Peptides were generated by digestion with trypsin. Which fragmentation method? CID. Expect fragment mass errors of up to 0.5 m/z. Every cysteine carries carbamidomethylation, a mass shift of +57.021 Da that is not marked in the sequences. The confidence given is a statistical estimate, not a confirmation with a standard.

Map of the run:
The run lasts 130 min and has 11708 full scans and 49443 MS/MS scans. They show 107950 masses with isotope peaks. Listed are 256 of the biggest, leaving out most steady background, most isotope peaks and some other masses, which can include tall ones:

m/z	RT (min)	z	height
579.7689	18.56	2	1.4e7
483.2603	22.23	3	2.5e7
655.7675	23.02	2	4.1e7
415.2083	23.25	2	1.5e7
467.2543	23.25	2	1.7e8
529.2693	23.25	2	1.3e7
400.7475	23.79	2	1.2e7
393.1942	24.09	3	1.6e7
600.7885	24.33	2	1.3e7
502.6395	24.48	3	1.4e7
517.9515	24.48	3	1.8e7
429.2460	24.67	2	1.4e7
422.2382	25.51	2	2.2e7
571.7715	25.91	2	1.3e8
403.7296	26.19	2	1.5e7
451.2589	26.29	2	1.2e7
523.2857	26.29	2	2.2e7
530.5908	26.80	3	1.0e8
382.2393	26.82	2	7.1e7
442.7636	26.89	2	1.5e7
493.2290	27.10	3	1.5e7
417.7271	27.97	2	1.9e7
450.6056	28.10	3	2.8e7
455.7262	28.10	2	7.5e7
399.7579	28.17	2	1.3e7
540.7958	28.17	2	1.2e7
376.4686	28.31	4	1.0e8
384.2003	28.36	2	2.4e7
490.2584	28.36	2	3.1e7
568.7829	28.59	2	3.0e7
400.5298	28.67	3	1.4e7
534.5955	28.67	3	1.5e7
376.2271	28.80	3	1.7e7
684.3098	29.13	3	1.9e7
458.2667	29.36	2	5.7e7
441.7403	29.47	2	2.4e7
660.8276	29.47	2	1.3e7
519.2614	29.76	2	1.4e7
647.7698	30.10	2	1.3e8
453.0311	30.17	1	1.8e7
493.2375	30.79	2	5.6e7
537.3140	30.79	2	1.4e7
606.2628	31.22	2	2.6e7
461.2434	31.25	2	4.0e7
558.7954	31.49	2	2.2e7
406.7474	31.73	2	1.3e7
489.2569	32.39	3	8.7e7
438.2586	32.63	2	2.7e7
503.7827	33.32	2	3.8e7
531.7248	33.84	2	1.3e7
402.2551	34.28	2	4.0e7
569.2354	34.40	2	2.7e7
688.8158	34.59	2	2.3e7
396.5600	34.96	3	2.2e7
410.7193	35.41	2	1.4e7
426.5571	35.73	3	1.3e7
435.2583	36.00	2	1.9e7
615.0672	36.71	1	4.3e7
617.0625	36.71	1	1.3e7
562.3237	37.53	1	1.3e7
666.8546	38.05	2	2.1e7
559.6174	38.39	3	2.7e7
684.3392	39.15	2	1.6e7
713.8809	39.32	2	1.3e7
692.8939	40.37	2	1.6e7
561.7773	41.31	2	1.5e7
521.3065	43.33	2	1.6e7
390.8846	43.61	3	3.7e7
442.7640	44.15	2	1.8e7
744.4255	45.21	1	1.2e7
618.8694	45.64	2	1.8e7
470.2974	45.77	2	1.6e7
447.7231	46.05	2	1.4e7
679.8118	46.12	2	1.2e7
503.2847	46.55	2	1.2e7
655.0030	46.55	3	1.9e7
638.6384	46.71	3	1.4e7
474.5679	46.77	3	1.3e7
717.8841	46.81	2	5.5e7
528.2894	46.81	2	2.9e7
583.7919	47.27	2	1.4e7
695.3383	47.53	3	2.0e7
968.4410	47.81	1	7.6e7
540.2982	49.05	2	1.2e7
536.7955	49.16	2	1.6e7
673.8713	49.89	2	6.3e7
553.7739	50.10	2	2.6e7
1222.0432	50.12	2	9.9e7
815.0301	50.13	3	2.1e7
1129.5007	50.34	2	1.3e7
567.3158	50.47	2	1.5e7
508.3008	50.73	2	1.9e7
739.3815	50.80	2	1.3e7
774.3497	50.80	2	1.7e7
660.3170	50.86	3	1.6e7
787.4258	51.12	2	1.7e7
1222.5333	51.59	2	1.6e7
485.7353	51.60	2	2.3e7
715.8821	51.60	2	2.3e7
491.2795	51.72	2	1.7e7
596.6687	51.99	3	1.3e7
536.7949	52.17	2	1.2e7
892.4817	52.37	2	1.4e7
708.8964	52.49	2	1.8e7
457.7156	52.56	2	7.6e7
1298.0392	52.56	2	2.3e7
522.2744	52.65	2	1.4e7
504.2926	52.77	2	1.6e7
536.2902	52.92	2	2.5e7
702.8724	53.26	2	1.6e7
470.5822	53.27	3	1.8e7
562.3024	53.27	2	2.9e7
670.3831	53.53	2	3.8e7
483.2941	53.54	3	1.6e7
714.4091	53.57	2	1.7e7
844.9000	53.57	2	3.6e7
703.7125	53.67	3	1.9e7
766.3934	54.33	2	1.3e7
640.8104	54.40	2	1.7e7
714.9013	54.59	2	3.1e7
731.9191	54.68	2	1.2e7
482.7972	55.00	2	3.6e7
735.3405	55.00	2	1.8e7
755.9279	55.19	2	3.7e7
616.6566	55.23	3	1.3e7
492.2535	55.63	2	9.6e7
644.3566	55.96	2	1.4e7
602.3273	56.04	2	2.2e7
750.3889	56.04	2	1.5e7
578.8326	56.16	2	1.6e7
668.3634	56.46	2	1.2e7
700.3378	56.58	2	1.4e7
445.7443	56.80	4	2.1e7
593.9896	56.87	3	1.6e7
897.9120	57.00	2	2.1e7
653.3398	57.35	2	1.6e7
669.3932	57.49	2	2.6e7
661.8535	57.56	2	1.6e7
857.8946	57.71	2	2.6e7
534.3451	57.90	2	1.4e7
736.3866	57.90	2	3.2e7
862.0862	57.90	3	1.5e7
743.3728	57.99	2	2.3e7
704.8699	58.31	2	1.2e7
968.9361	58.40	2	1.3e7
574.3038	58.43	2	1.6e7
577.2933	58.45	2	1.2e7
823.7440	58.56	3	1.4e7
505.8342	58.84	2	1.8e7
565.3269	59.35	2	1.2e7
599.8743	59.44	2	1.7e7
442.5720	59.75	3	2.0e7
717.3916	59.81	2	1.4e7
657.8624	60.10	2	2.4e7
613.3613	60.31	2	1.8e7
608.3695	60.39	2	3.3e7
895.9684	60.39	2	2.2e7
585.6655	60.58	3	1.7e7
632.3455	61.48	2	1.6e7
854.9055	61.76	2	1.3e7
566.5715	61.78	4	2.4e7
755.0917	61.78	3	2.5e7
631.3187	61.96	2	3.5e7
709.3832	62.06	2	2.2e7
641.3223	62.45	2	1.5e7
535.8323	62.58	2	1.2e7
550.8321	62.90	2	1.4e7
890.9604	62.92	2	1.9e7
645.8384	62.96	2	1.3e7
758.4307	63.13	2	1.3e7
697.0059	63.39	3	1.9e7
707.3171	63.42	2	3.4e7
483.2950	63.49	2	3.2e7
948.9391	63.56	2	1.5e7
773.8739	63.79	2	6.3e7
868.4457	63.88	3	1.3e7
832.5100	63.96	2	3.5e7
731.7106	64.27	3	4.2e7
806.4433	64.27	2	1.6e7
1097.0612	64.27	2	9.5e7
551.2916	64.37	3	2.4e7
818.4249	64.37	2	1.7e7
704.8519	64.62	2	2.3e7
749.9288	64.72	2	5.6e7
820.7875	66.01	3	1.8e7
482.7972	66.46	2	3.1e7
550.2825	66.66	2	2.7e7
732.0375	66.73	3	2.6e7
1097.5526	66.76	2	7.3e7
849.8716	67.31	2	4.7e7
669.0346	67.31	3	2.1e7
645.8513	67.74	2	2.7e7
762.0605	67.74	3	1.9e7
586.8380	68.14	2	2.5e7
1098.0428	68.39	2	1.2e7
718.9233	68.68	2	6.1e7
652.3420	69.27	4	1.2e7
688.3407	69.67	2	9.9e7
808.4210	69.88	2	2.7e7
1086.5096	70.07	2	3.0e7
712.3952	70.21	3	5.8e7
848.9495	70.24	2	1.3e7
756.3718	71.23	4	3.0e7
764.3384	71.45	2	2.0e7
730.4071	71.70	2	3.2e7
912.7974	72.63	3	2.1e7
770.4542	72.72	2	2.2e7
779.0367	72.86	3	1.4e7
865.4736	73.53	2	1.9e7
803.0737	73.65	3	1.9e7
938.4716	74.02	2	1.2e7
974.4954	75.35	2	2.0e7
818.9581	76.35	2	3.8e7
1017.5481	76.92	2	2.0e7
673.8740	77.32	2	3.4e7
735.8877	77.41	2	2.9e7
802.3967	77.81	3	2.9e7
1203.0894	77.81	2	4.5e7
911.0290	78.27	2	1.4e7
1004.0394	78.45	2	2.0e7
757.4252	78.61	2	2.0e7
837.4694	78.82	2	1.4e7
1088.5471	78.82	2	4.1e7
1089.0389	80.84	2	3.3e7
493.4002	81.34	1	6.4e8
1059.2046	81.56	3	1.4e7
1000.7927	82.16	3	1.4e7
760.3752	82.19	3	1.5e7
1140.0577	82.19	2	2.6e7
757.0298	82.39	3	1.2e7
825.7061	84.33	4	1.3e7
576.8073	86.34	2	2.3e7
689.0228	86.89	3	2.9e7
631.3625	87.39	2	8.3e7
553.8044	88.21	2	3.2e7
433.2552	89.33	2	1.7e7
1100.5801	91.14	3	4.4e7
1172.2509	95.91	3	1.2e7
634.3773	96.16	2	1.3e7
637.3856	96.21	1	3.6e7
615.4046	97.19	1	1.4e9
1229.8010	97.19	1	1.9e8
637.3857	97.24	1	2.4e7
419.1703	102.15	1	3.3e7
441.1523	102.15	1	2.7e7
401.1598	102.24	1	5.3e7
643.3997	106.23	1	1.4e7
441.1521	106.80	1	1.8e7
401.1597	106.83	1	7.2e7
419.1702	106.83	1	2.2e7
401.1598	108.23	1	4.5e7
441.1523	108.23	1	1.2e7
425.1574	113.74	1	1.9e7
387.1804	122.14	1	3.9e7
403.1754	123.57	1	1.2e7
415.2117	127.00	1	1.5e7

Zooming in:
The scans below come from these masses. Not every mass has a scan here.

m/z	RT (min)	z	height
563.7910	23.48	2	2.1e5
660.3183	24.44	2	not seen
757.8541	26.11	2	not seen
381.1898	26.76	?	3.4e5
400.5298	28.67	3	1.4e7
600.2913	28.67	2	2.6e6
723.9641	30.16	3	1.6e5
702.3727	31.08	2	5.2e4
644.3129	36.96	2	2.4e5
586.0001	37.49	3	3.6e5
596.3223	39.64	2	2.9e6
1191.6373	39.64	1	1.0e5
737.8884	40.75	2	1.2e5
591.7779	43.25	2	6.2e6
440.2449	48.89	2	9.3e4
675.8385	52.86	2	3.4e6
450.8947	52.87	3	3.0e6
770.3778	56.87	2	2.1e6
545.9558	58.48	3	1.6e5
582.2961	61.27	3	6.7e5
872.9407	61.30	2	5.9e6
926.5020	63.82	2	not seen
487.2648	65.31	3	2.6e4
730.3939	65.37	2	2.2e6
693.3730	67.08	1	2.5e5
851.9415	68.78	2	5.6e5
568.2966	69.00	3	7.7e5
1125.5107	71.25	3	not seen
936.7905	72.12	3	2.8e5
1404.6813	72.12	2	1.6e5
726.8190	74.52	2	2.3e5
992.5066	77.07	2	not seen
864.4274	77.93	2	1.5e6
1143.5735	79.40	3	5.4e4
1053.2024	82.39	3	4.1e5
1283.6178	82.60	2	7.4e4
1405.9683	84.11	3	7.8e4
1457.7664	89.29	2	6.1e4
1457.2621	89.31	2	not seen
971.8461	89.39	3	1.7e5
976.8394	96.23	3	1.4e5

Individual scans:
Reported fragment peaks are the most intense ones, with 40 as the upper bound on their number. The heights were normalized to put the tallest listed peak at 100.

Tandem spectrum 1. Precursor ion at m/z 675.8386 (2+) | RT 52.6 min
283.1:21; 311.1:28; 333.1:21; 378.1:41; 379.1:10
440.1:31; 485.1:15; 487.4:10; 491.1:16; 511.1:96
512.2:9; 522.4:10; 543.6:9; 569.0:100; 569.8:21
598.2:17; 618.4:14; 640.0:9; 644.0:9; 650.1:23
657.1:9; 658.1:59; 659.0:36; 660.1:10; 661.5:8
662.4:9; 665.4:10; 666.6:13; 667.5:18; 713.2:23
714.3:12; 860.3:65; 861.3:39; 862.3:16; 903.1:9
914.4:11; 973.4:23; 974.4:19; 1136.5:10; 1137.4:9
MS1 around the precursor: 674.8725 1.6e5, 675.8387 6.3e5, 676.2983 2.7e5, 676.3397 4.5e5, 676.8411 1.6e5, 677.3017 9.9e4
Labelled peaks:
m/z 378.1: b3
m/z 379.1: b3 iso1
m/z 485.1: y4
m/z 487.4: y8^2
m/z 491.1: b4
m/z 569.0: y9^2
m/z 598.2: y5
m/z 618.4: y10^2
m/z 666.6: prec-18^2
m/z 713.2: y6
m/z 714.3: y6 iso1
m/z 860.3: y7
m/z 861.3: y7 iso1
m/z 973.4: y8
m/z 1136.5: y9
Assignment: DVYIFDLSHNK
Estimated confidence: almost certain

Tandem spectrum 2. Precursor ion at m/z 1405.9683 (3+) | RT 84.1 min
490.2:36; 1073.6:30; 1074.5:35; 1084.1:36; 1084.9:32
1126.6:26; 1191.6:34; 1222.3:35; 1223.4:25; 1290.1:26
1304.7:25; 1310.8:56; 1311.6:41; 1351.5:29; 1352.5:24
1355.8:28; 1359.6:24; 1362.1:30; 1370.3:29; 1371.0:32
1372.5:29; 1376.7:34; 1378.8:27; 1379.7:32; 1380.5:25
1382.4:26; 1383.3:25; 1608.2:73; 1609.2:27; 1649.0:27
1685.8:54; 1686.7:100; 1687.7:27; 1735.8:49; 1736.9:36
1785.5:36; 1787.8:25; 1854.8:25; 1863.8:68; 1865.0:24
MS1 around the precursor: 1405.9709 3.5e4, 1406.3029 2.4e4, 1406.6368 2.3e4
Labelled peaks: no ion series assigned
Assignment: not identified

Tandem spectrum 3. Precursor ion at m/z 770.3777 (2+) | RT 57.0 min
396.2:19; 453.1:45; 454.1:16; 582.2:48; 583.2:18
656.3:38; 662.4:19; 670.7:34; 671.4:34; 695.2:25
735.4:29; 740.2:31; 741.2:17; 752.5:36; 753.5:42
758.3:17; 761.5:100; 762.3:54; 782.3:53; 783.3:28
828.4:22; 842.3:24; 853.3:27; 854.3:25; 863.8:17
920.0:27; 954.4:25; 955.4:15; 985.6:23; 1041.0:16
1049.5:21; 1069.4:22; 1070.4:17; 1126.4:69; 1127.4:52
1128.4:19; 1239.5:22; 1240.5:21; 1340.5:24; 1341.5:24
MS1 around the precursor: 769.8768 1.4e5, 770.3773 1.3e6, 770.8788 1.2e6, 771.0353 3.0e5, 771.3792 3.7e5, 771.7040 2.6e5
Labelled peaks:
m/z 396.2: b4-18
m/z 453.1: y3
m/z 582.2: y4
m/z 583.2: y4 iso1
m/z 670.7: y12^2
m/z 695.2: y5
m/z 740.2: b8-18
m/z 758.3: b8
m/z 761.5: prec-18^2
m/z 782.3: y6
m/z 783.3: y6 iso1
m/z 853.3: y7
m/z 954.4: y8
m/z 955.4: y8 iso1
m/z 1069.4: y9
m/z 1126.4: y10
m/z 1127.4: y10 iso1
m/z 1239.5: y11
m/z 1240.5: y11 iso1
m/z 1340.5: y12
m/z 1341.5: y12 iso1
Assignment: AQTLGDTASLEFMR
Estimated confidence: almost certain

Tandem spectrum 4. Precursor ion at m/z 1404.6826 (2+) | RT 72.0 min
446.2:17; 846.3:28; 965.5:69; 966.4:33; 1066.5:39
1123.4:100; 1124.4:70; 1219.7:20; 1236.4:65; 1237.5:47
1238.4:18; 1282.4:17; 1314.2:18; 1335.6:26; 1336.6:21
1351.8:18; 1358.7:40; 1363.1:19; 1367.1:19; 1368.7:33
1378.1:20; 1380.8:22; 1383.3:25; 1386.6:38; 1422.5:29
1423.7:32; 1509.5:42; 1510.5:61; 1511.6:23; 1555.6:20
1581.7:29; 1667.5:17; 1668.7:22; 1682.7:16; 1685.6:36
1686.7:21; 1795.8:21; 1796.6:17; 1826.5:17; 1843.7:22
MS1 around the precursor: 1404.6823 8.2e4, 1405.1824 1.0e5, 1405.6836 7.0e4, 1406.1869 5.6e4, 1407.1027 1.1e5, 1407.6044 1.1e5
Labelled peaks:
m/z 446.2: y3
m/z 965.5: y8
m/z 966.4: y8 iso1
m/z 1066.5: y9
m/z 1123.4: y10
m/z 1124.4: y10 iso1
m/z 1236.4: y11
m/z 1237.5: y11 iso1
m/z 1282.4: b13-17
m/z 1335.6: y12
m/z 1336.6: y12 iso1
m/z 1386.6: b14
m/z 1422.5: y13
m/z 1509.5: y14
m/z 1555.6: b16-17
m/z 1667.5: b17-18
m/z 1668.7: b17-17
m/z 1685.6: b17
m/z 1686.7: b17 iso1
m/z 1795.8: y17
m/z 1796.6: y17 iso1
m/z 1843.7: b19
Assignment: VGQAIDSNDLNTASSVLGTSTDTDWIK
Estimated confidence: highly likely

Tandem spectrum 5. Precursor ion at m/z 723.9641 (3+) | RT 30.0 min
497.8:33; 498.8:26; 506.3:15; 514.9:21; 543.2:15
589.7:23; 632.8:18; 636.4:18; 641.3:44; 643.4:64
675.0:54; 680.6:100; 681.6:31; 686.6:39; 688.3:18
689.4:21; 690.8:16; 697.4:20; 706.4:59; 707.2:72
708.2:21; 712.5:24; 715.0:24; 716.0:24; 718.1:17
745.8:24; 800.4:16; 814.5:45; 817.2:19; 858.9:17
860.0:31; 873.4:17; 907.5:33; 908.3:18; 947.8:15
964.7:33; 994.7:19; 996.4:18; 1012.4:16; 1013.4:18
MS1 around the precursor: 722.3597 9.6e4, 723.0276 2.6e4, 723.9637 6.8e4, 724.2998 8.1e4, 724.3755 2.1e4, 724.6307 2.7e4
Labelled peaks:
m/z 497.8: y14^3
m/z 514.9: b10^2 or y8^2
m/z 543.2: b5 or b11^2
m/z 636.4: b13^2
m/z 641.3: y5
m/z 643.4: y18^3
m/z 686.6: y19^3
m/z 745.8: y14^2
m/z 814.5: y15^2
m/z 873.4: b9-18 or b17-18^2
m/z 907.5: y17^2
m/z 947.8: b18^2
m/z 964.7: y18^2
m/z 1012.4: b19^2
Assignment: (ac)-AENGEHGGPHGGEEESFMEK
Estimated confidence: almost certain

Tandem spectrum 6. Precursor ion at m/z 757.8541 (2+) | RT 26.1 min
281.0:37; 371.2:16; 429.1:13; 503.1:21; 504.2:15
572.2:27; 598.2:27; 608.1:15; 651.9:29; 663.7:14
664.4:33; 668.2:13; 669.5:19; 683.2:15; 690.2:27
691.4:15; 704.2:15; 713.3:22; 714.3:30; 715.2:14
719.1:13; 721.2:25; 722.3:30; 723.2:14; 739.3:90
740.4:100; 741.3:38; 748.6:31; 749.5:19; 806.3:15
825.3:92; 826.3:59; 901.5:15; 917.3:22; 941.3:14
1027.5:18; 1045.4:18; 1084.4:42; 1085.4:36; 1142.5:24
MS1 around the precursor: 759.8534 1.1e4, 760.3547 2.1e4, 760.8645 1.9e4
Labelled peaks:
m/z 371.2: y3-18
m/z 663.7: y12^2
m/z 690.2: b7
m/z 691.4: b7 iso1
m/z 714.3: y13^2
m/z 748.6: prec-18^2
m/z 825.3: y7
m/z 826.3: y7 iso1
m/z 1027.5: y9
m/z 1084.4: y10
m/z 1085.4: y10 iso1
Assignment: STLEGSDPSHDIEK
Estimated confidence: highly likely

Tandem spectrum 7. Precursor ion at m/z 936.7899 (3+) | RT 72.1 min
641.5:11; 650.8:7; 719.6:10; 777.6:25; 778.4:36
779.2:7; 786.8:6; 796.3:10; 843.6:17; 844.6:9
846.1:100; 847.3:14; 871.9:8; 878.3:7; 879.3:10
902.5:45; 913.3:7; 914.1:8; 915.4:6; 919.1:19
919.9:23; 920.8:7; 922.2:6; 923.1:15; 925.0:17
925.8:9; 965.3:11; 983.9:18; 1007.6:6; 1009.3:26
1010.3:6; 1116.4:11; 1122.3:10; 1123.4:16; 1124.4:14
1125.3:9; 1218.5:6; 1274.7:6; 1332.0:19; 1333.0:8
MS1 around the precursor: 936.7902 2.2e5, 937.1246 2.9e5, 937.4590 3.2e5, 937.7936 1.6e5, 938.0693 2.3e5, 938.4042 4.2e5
Labelled peaks:
m/z 641.5: b13-18^2
m/z 778.4: b16-18^2
m/z 786.8: b16^2
m/z 843.6: b17^2
m/z 871.9: b18^2
m/z 878.3: y7
m/z 913.3: b19-18^2
m/z 965.3: y8
m/z 1007.6: b21-18^2
m/z 1123.4: y10
m/z 1332.0: b26^2
Assignment: VGQAIDSNDLNTASSVLGTSTDTDWIK
Estimated confidence: about even

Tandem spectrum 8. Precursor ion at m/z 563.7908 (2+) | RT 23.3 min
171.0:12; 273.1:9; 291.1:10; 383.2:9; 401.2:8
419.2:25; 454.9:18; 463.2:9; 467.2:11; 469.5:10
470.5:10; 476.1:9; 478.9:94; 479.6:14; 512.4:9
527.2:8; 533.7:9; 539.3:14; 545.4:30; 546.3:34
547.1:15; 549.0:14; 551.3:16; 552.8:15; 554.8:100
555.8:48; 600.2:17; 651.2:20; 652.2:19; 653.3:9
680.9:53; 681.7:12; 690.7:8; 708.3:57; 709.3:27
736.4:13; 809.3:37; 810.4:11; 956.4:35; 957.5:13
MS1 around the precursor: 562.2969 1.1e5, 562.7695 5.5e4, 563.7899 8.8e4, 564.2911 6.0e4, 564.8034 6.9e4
Labelled peaks:
m/z 171.0: b2
m/z 273.1: y3-18
m/z 291.1: y3
m/z 401.2: b4-18
m/z 419.2: b4
m/z 463.2: y5
m/z 476.1: b5
m/z 478.9: y10^2
m/z 554.8: prec-18^2
m/z 651.2: y7
m/z 708.3: y8
m/z 709.3: y8 iso1
m/z 809.3: y9
m/z 810.4: y9 iso1
m/z 956.4: y10
m/z 957.5: y10 iso1
Assignment: VAFTGSTATGSK
Estimated confidence: almost certain

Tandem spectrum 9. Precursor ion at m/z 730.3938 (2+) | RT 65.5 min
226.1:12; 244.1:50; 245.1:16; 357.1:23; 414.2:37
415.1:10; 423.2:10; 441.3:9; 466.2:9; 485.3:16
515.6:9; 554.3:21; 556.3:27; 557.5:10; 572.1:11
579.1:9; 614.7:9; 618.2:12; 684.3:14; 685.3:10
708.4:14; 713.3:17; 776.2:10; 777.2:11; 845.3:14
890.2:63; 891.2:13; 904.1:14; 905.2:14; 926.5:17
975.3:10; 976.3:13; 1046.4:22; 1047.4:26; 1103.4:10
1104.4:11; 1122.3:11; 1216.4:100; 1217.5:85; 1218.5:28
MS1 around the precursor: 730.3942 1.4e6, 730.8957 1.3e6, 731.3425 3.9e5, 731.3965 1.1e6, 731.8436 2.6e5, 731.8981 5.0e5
Labelled peaks:
m/z 226.1: y2-18
m/z 244.1: y2
m/z 357.1: y3
m/z 414.2: y4
m/z 415.1: y4 iso1
m/z 485.3: y5
m/z 556.3: y6
m/z 684.3: y7
m/z 776.2: b7
m/z 926.5: y9
m/z 975.3: b9
m/z 1046.4: b10
m/z 1103.4: b11
m/z 1216.4: b12
m/z 1217.5: b12 iso1
Assignment: GFSLEELQAAGIPK
Estimated confidence: almost certain

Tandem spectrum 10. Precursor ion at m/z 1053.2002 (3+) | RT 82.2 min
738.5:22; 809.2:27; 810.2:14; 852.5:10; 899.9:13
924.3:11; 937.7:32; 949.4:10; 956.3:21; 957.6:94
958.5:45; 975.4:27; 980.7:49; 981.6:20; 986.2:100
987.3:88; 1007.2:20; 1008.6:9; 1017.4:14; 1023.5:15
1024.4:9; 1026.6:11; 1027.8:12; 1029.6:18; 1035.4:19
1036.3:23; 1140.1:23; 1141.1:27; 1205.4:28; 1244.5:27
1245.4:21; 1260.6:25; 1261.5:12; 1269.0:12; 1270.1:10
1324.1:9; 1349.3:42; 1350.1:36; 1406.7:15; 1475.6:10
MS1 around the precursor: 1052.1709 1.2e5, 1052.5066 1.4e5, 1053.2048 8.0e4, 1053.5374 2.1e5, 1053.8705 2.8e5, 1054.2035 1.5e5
Labelled peaks:
m/z 738.5: y13^2
m/z 809.2: y7
m/z 810.2: y7 iso1
m/z 852.5: y15^2
m/z 899.9: y24^3 or y16-18^2
m/z 924.3: y8
m/z 937.7: y25^3
m/z 957.6: y17^2
m/z 975.4: b8
m/z 1007.2: y18^2
m/z 1023.5: y9
m/z 1024.4: y9 iso1
m/z 1141.1: y21^2
m/z 1205.4: y22^2
m/z 1244.5: b11
m/z 1245.4: b11 iso1
m/z 1269.0: y23^2
m/z 1349.3: y24^2
m/z 1475.6: y13
Assignment: YAIICQEN(-nh3)GLVPIVEPEILVDGPHDIDR
Estimated confidence: less likely

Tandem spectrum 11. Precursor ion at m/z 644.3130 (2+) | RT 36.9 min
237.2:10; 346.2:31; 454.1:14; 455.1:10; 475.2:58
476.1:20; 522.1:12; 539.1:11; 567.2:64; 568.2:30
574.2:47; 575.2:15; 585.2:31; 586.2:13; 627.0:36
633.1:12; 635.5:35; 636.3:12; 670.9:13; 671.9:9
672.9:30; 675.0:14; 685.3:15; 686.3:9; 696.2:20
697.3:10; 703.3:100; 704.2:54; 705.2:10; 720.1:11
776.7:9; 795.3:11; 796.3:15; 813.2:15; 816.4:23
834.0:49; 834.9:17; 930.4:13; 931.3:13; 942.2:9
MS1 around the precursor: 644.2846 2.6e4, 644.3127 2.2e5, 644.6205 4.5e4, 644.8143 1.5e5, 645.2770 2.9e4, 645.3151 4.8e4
Labelled peaks:
m/z 346.2: y3
m/z 454.1: b4-18
m/z 475.2: y4
m/z 476.1: y4 iso1
m/z 522.1: y9^2
m/z 567.2: b5-18
m/z 568.2: b5-18 iso1
m/z 574.2: y5
m/z 575.2: y5 iso1
m/z 585.2: b5
m/z 586.2: b5 iso1
m/z 635.5: prec-18^2
m/z 696.2: b6-18
m/z 703.3: y6
m/z 704.2: y6 iso1
m/z 795.3: b7-18
m/z 796.3: b7-17
m/z 813.2: b7
m/z 816.4: y7
m/z 930.4: y8
Assignment: EDINIEVEGNR
Estimated confidence: almost certain

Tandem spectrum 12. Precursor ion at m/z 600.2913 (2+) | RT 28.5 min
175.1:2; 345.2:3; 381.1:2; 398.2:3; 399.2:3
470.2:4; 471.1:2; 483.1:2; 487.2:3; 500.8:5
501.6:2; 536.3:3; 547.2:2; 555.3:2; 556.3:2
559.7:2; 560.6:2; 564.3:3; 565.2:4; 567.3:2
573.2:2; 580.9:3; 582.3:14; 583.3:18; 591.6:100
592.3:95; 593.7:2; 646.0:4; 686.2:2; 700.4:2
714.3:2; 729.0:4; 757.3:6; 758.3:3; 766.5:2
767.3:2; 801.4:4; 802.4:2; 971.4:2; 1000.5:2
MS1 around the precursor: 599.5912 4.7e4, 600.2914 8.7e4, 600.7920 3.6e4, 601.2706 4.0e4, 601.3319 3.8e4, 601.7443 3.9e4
Labelled peaks:
m/z 175.1: y1
m/z 399.2: y3
m/z 470.2: y4
m/z 483.1: b5-17
m/z 500.8: y9^2
m/z 536.3: y10^2
m/z 582.3: b6-17
m/z 583.3: y5-18
m/z 591.6: prec-18^2
m/z 757.3: y7
m/z 758.3: y7 iso1
m/z 801.4: b8
m/z 802.4: b8 iso1
Assignment: QAGWGVMASHR
Estimated confidence: almost certain

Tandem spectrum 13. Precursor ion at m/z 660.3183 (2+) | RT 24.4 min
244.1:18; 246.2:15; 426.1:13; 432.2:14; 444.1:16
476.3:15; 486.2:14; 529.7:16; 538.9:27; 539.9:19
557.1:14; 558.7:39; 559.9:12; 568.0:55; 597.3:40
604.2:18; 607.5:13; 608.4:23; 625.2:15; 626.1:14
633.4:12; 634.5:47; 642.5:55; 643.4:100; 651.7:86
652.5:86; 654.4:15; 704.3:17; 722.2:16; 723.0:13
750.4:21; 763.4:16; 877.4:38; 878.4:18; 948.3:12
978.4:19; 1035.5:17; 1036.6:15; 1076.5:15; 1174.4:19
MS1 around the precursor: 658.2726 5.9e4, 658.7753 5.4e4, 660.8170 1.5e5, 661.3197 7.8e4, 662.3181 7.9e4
Labelled peaks:
m/z 244.1: b2
m/z 246.2: y2
m/z 476.3: y4
m/z 486.2: b4
m/z 538.9: y10^2
m/z 557.1: b5
m/z 634.5: y6
m/z 651.7: prec-18^2
m/z 763.4: y7
m/z 948.3: y9
m/z 1076.5: y10
Assignment: NEQNAEGTMVVK
Estimated confidence: almost certain

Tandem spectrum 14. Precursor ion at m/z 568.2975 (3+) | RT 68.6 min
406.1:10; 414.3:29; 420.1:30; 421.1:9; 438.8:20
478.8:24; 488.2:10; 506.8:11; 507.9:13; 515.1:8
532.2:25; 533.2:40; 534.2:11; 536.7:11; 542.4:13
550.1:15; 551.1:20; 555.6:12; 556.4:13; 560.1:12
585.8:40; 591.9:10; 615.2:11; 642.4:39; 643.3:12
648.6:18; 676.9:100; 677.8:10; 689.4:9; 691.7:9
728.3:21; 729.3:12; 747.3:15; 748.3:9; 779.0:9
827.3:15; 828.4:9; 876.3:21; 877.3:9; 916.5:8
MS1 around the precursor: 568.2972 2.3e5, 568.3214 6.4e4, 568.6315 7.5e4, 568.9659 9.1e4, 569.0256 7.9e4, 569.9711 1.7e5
Labelled peaks:
m/z 414.3: b7^2
m/z 420.1: y4
m/z 421.1: y4 iso1
m/z 438.8: y8^2
m/z 478.8: b8^2
m/z 488.2: y9^2
m/z 533.2: y5
m/z 534.2: y5 iso1
m/z 585.8: b10^2
m/z 615.2: b5
m/z 642.4: b11^2
m/z 728.3: b6
m/z 729.3: b6 iso1
m/z 747.3: y7
m/z 779.0: b14^2 or y14-18^2
m/z 827.3: b7
m/z 828.4: b7 iso1
m/z 876.3: y8
m/z 877.3: y8 iso1
Assignment: KEDLELVEDVLDSAK
Estimated confidence: almost certain

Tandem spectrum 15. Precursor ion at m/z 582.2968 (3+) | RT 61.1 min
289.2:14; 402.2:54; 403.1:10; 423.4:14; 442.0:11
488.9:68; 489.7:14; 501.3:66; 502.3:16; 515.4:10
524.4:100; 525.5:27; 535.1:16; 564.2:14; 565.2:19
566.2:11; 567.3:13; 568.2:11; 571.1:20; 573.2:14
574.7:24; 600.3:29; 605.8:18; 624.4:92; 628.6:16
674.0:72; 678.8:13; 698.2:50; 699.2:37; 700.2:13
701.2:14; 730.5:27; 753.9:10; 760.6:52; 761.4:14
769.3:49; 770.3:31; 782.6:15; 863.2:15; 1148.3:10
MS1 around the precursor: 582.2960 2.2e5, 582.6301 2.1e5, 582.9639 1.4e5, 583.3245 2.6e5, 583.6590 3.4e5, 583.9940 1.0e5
Labelled peaks:
m/z 423.4: b7-18^2
m/z 442.0: y8^2
m/z 488.9: b8^2
m/z 515.4: y9^2 or b9-18^2
m/z 524.4: b9^2
m/z 535.1: y5
m/z 605.8: b10^2
m/z 698.2: y6
m/z 753.9: b13^2
m/z 769.3: y7
m/z 770.3: y7 iso1
m/z 782.6: b14^2
m/z 863.2: b7
Assignment: QVQCISFIAYKPAGY
Estimated confidence: highly likely

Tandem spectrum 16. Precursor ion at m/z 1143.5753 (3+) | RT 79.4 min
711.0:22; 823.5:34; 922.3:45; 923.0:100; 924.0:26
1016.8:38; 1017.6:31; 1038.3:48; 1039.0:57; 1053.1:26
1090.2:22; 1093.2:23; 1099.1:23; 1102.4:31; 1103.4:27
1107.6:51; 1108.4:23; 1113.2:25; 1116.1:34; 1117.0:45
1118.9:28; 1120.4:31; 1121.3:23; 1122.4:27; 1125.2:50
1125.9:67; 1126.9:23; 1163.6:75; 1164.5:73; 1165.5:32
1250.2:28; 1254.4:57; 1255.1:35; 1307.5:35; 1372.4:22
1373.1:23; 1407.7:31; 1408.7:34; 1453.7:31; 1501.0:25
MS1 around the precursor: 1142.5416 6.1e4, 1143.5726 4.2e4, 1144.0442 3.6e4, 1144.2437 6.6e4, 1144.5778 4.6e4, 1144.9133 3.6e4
Labelled peaks:
m/z 711.0: y13^2
m/z 823.5: y15^2
m/z 922.3: y17^2
m/z 1053.1: b21^2
m/z 1102.4: b11 or b22^2
m/z 1163.6: y22^2
m/z 1372.4: y26^2
m/z 1407.7: y27^2
m/z 1501.0: y28^2
Assignment: GGEIAWANMGDPNASIPTPQPVTIRPMFGAFGK via the M+1 peak
Estimated confidence: about even

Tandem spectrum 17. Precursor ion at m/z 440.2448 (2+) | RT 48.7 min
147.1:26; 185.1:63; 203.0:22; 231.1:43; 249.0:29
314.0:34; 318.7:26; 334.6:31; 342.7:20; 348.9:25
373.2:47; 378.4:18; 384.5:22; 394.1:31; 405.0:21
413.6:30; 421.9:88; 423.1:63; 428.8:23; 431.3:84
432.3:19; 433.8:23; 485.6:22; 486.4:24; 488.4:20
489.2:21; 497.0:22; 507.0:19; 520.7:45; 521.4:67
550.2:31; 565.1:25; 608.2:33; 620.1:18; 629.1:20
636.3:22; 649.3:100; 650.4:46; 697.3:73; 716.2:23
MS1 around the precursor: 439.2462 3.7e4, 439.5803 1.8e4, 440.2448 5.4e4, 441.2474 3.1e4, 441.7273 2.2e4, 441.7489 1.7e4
Labelled peaks:
m/z 147.1: y1
m/z 203.0: a2
m/z 231.1: b2
m/z 373.2: y3
m/z 394.1: b3
m/z 431.3: prec-18^2
m/z 486.4: y4
m/z 489.2: b4-18
m/z 649.3: y5
m/z 650.4: y5 iso1
Assignment: DDYILIK
Estimated confidence: more likely than not
Close rivals: DDYLLIK (less likely)

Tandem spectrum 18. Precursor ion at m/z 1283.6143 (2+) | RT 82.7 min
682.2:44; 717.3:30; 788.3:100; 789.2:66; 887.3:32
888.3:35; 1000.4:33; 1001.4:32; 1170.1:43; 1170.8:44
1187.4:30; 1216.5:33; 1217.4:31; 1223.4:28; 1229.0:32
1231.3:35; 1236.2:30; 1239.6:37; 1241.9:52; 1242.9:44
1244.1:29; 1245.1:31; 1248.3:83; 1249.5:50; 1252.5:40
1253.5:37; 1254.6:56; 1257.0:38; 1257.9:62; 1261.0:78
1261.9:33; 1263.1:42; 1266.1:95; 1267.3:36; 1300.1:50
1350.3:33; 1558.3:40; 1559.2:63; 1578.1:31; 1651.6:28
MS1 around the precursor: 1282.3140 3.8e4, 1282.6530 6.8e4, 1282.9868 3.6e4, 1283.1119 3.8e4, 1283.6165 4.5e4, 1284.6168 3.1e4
Labelled peaks:
m/z 717.3: y5
m/z 788.3: y6
m/z 789.2: y6 iso1
m/z 887.3: y7
m/z 1000.4: y8
m/z 1170.1: y20^2
m/z 1216.5: b12
m/z 1217.4: b12 iso1
Assignment: LIGWGTTADGEDYWLVANQWNR via the M+1 peak
Estimated confidence: more likely than not

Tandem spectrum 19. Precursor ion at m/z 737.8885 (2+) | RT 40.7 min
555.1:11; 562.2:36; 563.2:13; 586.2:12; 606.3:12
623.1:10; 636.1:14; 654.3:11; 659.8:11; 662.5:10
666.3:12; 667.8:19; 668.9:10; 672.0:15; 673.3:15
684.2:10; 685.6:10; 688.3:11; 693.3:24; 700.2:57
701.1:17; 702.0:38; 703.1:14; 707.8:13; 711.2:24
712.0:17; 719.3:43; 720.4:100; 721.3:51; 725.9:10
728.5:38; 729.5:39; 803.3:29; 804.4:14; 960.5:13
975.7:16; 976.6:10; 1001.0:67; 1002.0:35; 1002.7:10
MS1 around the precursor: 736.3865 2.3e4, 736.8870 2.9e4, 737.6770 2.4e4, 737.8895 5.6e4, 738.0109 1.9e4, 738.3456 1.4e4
Labelled peaks:
m/z 555.1: b8-18
m/z 562.2: y6
m/z 563.2: y6 iso1
m/z 654.3: b9-18
m/z 728.5: prec-18^2
m/z 803.3: y9
m/z 804.4: y9 iso1
Assignment: LGGSGGSGVAAVGMVAGK
Estimated confidence: about even

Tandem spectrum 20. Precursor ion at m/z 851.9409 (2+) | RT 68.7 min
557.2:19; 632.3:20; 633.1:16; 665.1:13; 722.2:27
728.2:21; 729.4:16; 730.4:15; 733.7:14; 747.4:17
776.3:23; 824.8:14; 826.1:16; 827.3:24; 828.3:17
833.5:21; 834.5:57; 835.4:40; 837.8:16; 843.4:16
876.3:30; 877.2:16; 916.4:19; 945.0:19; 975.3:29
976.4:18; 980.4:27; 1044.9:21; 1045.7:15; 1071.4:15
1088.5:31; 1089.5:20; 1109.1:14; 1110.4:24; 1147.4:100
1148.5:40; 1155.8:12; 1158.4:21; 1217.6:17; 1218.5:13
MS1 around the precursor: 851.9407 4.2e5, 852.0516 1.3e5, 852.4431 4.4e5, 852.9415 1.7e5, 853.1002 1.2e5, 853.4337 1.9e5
The same neutral mass as scan 14, at another charge and at about the same time. Shared peaks include that scan's b6, b7, y7 and y8.
Labelled peaks:
m/z 632.3: y6
m/z 728.2: b6
m/z 747.4: y7
m/z 827.3: b7
m/z 876.3: y8
m/z 877.2: y8 iso1
m/z 975.3: y9
m/z 976.4: y9 iso1
m/z 1071.4: b9
m/z 1088.5: y10
m/z 1089.5: y10 iso1
m/z 1217.6: y11
m/z 1218.5: y11 iso1
Assignment: KEDLELVEDVLDSAK
Estimated confidence: highly likely

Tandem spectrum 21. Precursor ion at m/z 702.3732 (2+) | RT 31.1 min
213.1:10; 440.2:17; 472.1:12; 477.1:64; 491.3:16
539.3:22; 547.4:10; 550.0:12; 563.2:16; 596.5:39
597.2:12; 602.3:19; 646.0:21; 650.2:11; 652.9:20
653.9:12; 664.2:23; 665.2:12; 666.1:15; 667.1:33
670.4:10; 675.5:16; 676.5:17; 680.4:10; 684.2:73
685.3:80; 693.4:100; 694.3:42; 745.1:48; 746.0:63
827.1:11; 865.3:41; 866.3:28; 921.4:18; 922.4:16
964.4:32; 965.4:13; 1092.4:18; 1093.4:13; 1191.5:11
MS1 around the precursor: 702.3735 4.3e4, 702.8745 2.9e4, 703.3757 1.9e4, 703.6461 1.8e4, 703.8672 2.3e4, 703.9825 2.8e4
Labelled peaks:
m/z 213.1: b2
m/z 440.2: b4
m/z 539.3: b5
m/z 563.2: y5
m/z 596.5: y11^2
m/z 650.2: y6
m/z 652.9: y12^2
m/z 693.4: prec-18^2
m/z 865.3: y8
m/z 866.3: y8 iso1
m/z 964.4: y9
m/z 965.4: y9 iso1
m/z 1092.4: y10
m/z 1093.4: y10 iso1
m/z 1191.5: y11
Assignment: VLVQVNTSGEETK
Estimated confidence: almost certain

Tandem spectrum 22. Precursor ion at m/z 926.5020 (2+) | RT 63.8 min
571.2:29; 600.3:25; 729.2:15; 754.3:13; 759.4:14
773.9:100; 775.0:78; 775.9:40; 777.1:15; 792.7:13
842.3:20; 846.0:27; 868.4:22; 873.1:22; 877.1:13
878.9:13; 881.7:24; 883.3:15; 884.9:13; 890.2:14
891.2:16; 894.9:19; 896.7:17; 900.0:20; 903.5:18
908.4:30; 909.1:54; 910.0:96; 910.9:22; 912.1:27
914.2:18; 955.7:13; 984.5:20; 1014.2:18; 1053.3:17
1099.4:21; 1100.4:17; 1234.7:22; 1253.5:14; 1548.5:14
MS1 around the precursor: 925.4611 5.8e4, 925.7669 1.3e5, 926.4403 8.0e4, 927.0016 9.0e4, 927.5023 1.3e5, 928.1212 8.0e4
Labelled peaks:
m/z 571.2: y5
m/z 868.4: y8
m/z 891.2: y19^2
m/z 984.5: b12
m/z 1253.5: y13
Assignment: AVVGNASAGADAALIDALPR
Estimated confidence: about even

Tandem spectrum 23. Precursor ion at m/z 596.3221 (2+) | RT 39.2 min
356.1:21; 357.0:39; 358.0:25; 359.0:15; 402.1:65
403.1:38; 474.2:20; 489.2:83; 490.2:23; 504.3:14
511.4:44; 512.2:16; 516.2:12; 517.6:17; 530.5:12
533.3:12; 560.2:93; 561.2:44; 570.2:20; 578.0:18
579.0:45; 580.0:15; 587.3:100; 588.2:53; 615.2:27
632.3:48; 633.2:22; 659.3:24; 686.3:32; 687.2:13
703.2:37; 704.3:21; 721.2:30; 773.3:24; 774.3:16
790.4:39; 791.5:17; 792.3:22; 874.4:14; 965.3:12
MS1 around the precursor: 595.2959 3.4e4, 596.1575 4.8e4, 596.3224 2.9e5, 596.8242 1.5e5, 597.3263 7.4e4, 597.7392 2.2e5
Labelled peaks:
m/z 402.1: y4
m/z 489.2: y5
m/z 490.2: y5 iso1
m/z 511.4: y10^2
m/z 516.2: b5-17
m/z 533.3: b5
m/z 560.2: y6
m/z 561.2: y6 iso1
m/z 587.3: prec-18^2
m/z 615.2: b6-17
m/z 632.3: b6
m/z 633.2: b6 iso1
m/z 659.3: y7
m/z 686.3: b7-17
m/z 687.2: b7-17 iso1
m/z 703.2: b7
m/z 704.3: b7 iso1
m/z 773.3: y8 or b8-17
m/z 790.4: b8
m/z 791.5: b8 iso1
m/z 874.4: y9
Assignment: GIFTNVASPSAK
Estimated confidence: almost certain

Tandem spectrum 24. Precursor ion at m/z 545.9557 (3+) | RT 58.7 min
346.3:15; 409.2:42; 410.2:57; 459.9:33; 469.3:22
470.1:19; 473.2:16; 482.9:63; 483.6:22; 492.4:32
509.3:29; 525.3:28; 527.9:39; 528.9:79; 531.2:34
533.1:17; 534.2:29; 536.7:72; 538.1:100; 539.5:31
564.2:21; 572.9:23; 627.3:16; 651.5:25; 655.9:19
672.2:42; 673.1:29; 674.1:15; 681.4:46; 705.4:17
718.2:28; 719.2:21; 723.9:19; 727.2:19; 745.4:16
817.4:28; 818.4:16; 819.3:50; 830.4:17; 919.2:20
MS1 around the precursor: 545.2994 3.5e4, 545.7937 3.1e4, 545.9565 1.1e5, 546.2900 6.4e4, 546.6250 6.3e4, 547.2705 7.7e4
Labelled peaks:
m/z 346.3: y3
m/z 409.2: b7^2
m/z 410.2: y6^2
m/z 459.9: y7^2
m/z 482.9: b8^2
m/z 492.4: b4
m/z 509.3: y4
m/z 572.9: y9^2
m/z 672.2: y5
m/z 681.4: b11^2
m/z 718.2: b6
m/z 745.4: b12^2
m/z 817.4: b7
m/z 818.4: b7 iso1
m/z 819.3: y6
Assignment: HIQIPEVFYYAQK
Estimated confidence: almost certain

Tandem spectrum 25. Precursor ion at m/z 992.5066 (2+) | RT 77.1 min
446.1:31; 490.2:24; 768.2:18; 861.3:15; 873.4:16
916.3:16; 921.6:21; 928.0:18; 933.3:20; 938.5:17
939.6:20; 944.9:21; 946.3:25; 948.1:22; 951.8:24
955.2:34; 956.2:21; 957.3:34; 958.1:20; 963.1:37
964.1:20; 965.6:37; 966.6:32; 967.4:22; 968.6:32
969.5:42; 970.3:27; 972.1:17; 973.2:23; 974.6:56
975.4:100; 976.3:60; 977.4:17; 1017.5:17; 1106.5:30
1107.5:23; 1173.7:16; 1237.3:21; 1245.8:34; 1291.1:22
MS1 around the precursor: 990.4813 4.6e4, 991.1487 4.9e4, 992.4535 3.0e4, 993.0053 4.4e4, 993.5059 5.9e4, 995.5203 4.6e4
Labelled peaks:
m/z 446.1: y4
m/z 861.3: b8-17
m/z 965.6: b9
m/z 1106.5: y10
m/z 1107.5: y10 iso1
Assignment: LGTESYNLSFAELLSPSR
Estimated confidence: about even
Close rivals: QETISLSFAEAEYRALR (less likely)

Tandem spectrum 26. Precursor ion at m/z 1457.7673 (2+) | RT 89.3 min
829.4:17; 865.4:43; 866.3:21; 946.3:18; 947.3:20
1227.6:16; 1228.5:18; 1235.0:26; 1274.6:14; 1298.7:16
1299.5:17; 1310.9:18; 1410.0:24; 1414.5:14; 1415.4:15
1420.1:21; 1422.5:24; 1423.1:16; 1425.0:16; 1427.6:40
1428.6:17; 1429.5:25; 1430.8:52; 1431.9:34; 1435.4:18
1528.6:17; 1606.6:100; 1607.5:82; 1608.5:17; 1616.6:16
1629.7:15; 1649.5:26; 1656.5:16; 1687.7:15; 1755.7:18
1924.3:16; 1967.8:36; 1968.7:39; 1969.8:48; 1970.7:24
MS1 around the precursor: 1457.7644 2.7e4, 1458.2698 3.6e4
Labelled peaks:
m/z 829.4: y7
m/z 946.3: b9
m/z 1227.6: y11
m/z 1298.7: y12
m/z 1967.8: y19
m/z 1968.7: y19 iso1
Assignment: AAEEVIFGEPEITTGAAGDLLQITQIAR via the M+1 peak
Estimated confidence: less likely

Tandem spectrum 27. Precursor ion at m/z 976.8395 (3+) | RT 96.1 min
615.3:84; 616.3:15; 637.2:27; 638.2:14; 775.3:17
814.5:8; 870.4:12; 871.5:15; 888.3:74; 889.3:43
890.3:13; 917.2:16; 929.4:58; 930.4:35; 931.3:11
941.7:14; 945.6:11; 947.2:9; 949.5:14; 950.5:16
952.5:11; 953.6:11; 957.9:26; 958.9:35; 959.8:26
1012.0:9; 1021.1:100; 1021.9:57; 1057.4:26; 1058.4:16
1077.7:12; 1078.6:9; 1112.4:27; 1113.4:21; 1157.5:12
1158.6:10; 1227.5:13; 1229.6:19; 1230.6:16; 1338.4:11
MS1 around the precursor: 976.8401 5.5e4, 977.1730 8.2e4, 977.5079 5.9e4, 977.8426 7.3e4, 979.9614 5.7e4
Labelled peaks:
m/z 775.3: b8
m/z 870.4: b9-18
m/z 871.5: y17^2
m/z 888.3: b9
m/z 889.3: b9 iso1
m/z 929.4: y9
m/z 930.4: y9 iso1
m/z 1021.1: y20^2
m/z 1057.4: y10
m/z 1058.4: y10 iso1
m/z 1077.7: y21^2
m/z 1227.5: y12
Assignment: AFADALDAIPMALAENSGLQPIETLSAAK
Estimated confidence: highly likely

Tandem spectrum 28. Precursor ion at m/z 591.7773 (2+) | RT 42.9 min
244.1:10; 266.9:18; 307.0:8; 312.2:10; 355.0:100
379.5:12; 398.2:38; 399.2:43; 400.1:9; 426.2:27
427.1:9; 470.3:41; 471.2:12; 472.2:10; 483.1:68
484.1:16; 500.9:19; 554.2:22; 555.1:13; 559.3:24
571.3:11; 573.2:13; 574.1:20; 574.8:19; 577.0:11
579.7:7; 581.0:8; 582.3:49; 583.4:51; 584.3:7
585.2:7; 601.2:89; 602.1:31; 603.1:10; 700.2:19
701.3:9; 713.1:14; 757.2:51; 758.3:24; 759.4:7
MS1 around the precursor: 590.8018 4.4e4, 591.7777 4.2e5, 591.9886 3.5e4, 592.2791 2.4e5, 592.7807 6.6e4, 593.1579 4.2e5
Against scan 12, this peptide measures about 17.03 Da lighter. Shared peaks include scan 12's y3, y4, y7 and y9^2.
Labelled peaks:
m/z 312.2: y2
m/z 399.2: y3
m/z 400.1: y3 iso1
m/z 426.2: b4
m/z 427.1: b4 iso1
m/z 470.3: y4
m/z 471.2: y4 iso1
m/z 483.1: b5
m/z 484.1: b5 iso1
m/z 500.9: y9^2
m/z 601.2: y5
m/z 602.1: y5 iso1
m/z 700.2: y6
m/z 701.3: y6 iso1
m/z 713.1: b7
m/z 757.2: y7
m/z 758.3: y7 iso1
Assignment: (pyro)-QAGWGVMASHR
Estimated confidence: almost certain

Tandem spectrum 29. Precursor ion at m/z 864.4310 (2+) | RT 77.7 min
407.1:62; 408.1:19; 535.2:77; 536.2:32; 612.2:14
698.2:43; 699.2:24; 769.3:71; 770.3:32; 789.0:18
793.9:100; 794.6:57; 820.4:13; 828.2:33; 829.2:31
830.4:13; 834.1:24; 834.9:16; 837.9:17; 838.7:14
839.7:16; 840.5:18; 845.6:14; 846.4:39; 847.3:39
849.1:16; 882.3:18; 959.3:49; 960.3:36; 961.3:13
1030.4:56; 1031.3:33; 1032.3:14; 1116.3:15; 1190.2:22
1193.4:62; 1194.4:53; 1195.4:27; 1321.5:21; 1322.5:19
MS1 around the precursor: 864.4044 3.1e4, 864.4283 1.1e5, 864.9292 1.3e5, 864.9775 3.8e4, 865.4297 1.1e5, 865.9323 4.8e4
Relative to scan 15, this peptide measures about 17.02 Da lighter. Recurring here: scan 15's y5, y6 and y7.
Labelled peaks:
m/z 407.1: y4
m/z 408.1: y4 iso1
m/z 535.2: y5
m/z 536.2: y5 iso1
m/z 612.2: b5
m/z 698.2: y6
m/z 699.2: b6
m/z 769.3: y7
m/z 770.3: y7 iso1
m/z 828.2: b7-18
m/z 882.3: y8
m/z 959.3: b8
m/z 960.3: b8 iso1
m/z 1030.4: b9
m/z 1031.3: b9 iso1
m/z 1116.3: y10
m/z 1193.4: b10
m/z 1194.4: b10 iso1
m/z 1321.5: b11
m/z 1322.5: b11 iso1
Assignment: (pyro)-QVQCISFIAYKPAGY
Estimated confidence: almost certain

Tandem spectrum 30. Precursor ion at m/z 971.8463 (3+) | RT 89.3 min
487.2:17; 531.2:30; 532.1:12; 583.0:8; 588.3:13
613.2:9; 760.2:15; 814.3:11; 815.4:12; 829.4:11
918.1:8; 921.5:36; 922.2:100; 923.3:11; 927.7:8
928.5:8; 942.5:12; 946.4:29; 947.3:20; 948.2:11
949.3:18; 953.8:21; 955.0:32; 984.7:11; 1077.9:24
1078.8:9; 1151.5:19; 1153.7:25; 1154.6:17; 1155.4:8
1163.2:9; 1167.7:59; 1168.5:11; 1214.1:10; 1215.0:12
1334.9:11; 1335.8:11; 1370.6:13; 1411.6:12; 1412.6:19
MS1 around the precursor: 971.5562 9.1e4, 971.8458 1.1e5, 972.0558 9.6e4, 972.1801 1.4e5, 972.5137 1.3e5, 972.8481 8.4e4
Labelled peaks:
m/z 487.2: y4
m/z 588.3: y5
m/z 613.2: b6
m/z 760.2: b7
m/z 815.4: y16^2
m/z 829.4: y7
m/z 942.5: y8
m/z 946.4: b9
m/z 947.3: b9 iso1
m/z 984.7: y19^2
m/z 1077.9: y21^2
m/z 1151.5: y22^2
m/z 1153.7: y10-17
m/z 1154.6: y10-17 iso1
m/z 1214.1: b24^2
m/z 1334.9: b26^2
Assignment: AAEEVIFGEPEITTGAAGDLLQITQIAR
Estimated confidence: highly likely

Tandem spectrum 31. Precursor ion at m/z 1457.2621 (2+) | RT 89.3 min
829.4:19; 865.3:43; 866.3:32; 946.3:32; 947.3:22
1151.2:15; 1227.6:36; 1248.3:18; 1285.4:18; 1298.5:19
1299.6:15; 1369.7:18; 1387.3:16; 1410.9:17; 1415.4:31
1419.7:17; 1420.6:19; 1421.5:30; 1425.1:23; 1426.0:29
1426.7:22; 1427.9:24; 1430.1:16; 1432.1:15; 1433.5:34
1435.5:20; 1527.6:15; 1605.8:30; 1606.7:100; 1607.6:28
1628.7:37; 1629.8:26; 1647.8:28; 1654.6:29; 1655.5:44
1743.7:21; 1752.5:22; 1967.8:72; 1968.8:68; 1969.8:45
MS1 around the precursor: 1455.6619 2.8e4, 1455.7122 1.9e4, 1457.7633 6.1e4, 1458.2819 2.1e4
The same neutral mass as scan 30, in a different charge state and at about the same time. The peaks in common include that scan's b9, y7 and y22^2.
Labelled peaks:
m/z 829.4: y7
m/z 946.3: b9
m/z 947.3: b9 iso1
m/z 1151.2: y22^2
m/z 1227.6: y11
m/z 1285.4: b12
m/z 1369.7: y13
m/z 1421.5: y27^2
m/z 1426.7: y14
m/z 1427.9: y14 iso1
m/z 1527.6: y15
m/z 1628.7: y16
m/z 1629.8: y16 iso1
m/z 1743.7: b18
Assignment: AAEEVIFGEPEITTGAAGDLLQITQIAR
Estimated confidence: highly likely

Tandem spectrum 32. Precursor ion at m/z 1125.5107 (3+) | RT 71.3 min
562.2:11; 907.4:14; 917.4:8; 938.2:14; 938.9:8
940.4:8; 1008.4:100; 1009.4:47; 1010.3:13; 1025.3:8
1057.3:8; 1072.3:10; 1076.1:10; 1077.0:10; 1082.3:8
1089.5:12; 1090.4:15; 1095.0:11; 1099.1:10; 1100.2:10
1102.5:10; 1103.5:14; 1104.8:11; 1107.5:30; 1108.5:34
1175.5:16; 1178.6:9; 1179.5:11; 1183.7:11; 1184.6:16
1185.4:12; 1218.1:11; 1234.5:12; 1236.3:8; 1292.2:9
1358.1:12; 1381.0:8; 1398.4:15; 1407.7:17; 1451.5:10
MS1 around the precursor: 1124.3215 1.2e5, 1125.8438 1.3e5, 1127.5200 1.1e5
Labelled peaks:
m/z 562.2: y5
m/z 907.4: y8
m/z 917.4: b17-18^2
m/z 938.9: y19-18^2
m/z 940.4: b8
m/z 1008.4: y9
m/z 1009.4: y9 iso1
m/z 1025.3: b19-18^2
m/z 1089.5: y10-18
m/z 1099.1: b20^2
m/z 1103.5: b9
m/z 1107.5: y10
m/z 1178.6: y11
m/z 1218.1: y23^2
m/z 1234.5: b23^2
m/z 1292.2: b24^2
Assignment: IHYMAPNIYCCGAGTAADTEAVTDMVSSQLK
Estimated confidence: highly likely

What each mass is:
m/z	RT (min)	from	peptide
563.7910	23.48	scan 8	VAFTGSTATGSK
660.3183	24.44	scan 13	NEQNAEGTMVVK
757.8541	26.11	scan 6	STLEGSDPSHDIEK
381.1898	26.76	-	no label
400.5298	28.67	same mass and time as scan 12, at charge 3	QAGWGVMASHR
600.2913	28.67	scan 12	QAGWGVMASHR
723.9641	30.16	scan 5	(ac)-AENGEHGGPHGGEEESFMEK
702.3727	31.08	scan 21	VLVQVNTSGEETK
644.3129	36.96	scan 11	EDINIEVEGNR
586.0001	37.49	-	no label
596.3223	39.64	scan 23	GIFTNVASPSAK
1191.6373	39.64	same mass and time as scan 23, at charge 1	GIFTNVASPSAK
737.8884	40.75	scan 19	LGGSGGSGVAAVGMVAGK (uncertain)
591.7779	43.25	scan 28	(pyro)-QAGWGVMASHR
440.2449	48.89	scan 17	DDYILIK (I or L uncertain)
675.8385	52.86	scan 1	DVYIFDLSHNK
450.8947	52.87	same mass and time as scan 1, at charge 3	DVYIFDLSHNK
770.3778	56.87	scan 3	AQTLGDTASLEFMR
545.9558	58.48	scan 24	HIQIPEVFYYAQK
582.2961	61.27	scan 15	QVQCISFIAYKPAGY
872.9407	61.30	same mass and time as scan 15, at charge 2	QVQCISFIAYKPAGY
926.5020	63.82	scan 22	AVVGNASAGADAALIDALPR (uncertain)
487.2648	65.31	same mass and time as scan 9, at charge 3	GFSLEELQAAGIPK
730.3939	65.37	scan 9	GFSLEELQAAGIPK
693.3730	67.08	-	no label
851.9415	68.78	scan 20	KEDLELVEDVLDSAK
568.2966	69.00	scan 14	KEDLELVEDVLDSAK
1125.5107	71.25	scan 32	IHYMAPNIYCCGAGTAADTEAVTDMVSSQLK
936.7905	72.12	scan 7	VGQAIDSNDLNTASSVLGTSTDTDWIK (uncertain)
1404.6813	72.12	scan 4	VGQAIDSNDLNTASSVLGTSTDTDWIK
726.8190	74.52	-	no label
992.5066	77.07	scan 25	LGTESYNLSFAELLSPSR (only a guess)
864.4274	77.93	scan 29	(pyro)-QVQCISFIAYKPAGY
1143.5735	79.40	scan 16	GGEIAWANMGDPNASIPTPQPVTIRPMFGAFGK via the M+1 peak (uncertain)
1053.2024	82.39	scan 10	YAIICQEN(-nh3)GLVPIVEPEILVDGPHDIDR (only a guess)
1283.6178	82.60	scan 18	LIGWGTTADGEDYWLVANQWNR via the M+1 peak (uncertain)
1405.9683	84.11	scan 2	no label
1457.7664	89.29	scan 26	AAEEVIFGEPEITTGAAGDLLQITQIAR via the M+1 peak (only a guess)
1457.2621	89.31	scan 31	AAEEVIFGEPEITTGAAGDLLQITQIAR
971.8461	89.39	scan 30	AAEEVIFGEPEITTGAAGDLLQITQIAR
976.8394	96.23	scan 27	AFADALDAIPMALAENSGLQPIETLSAAK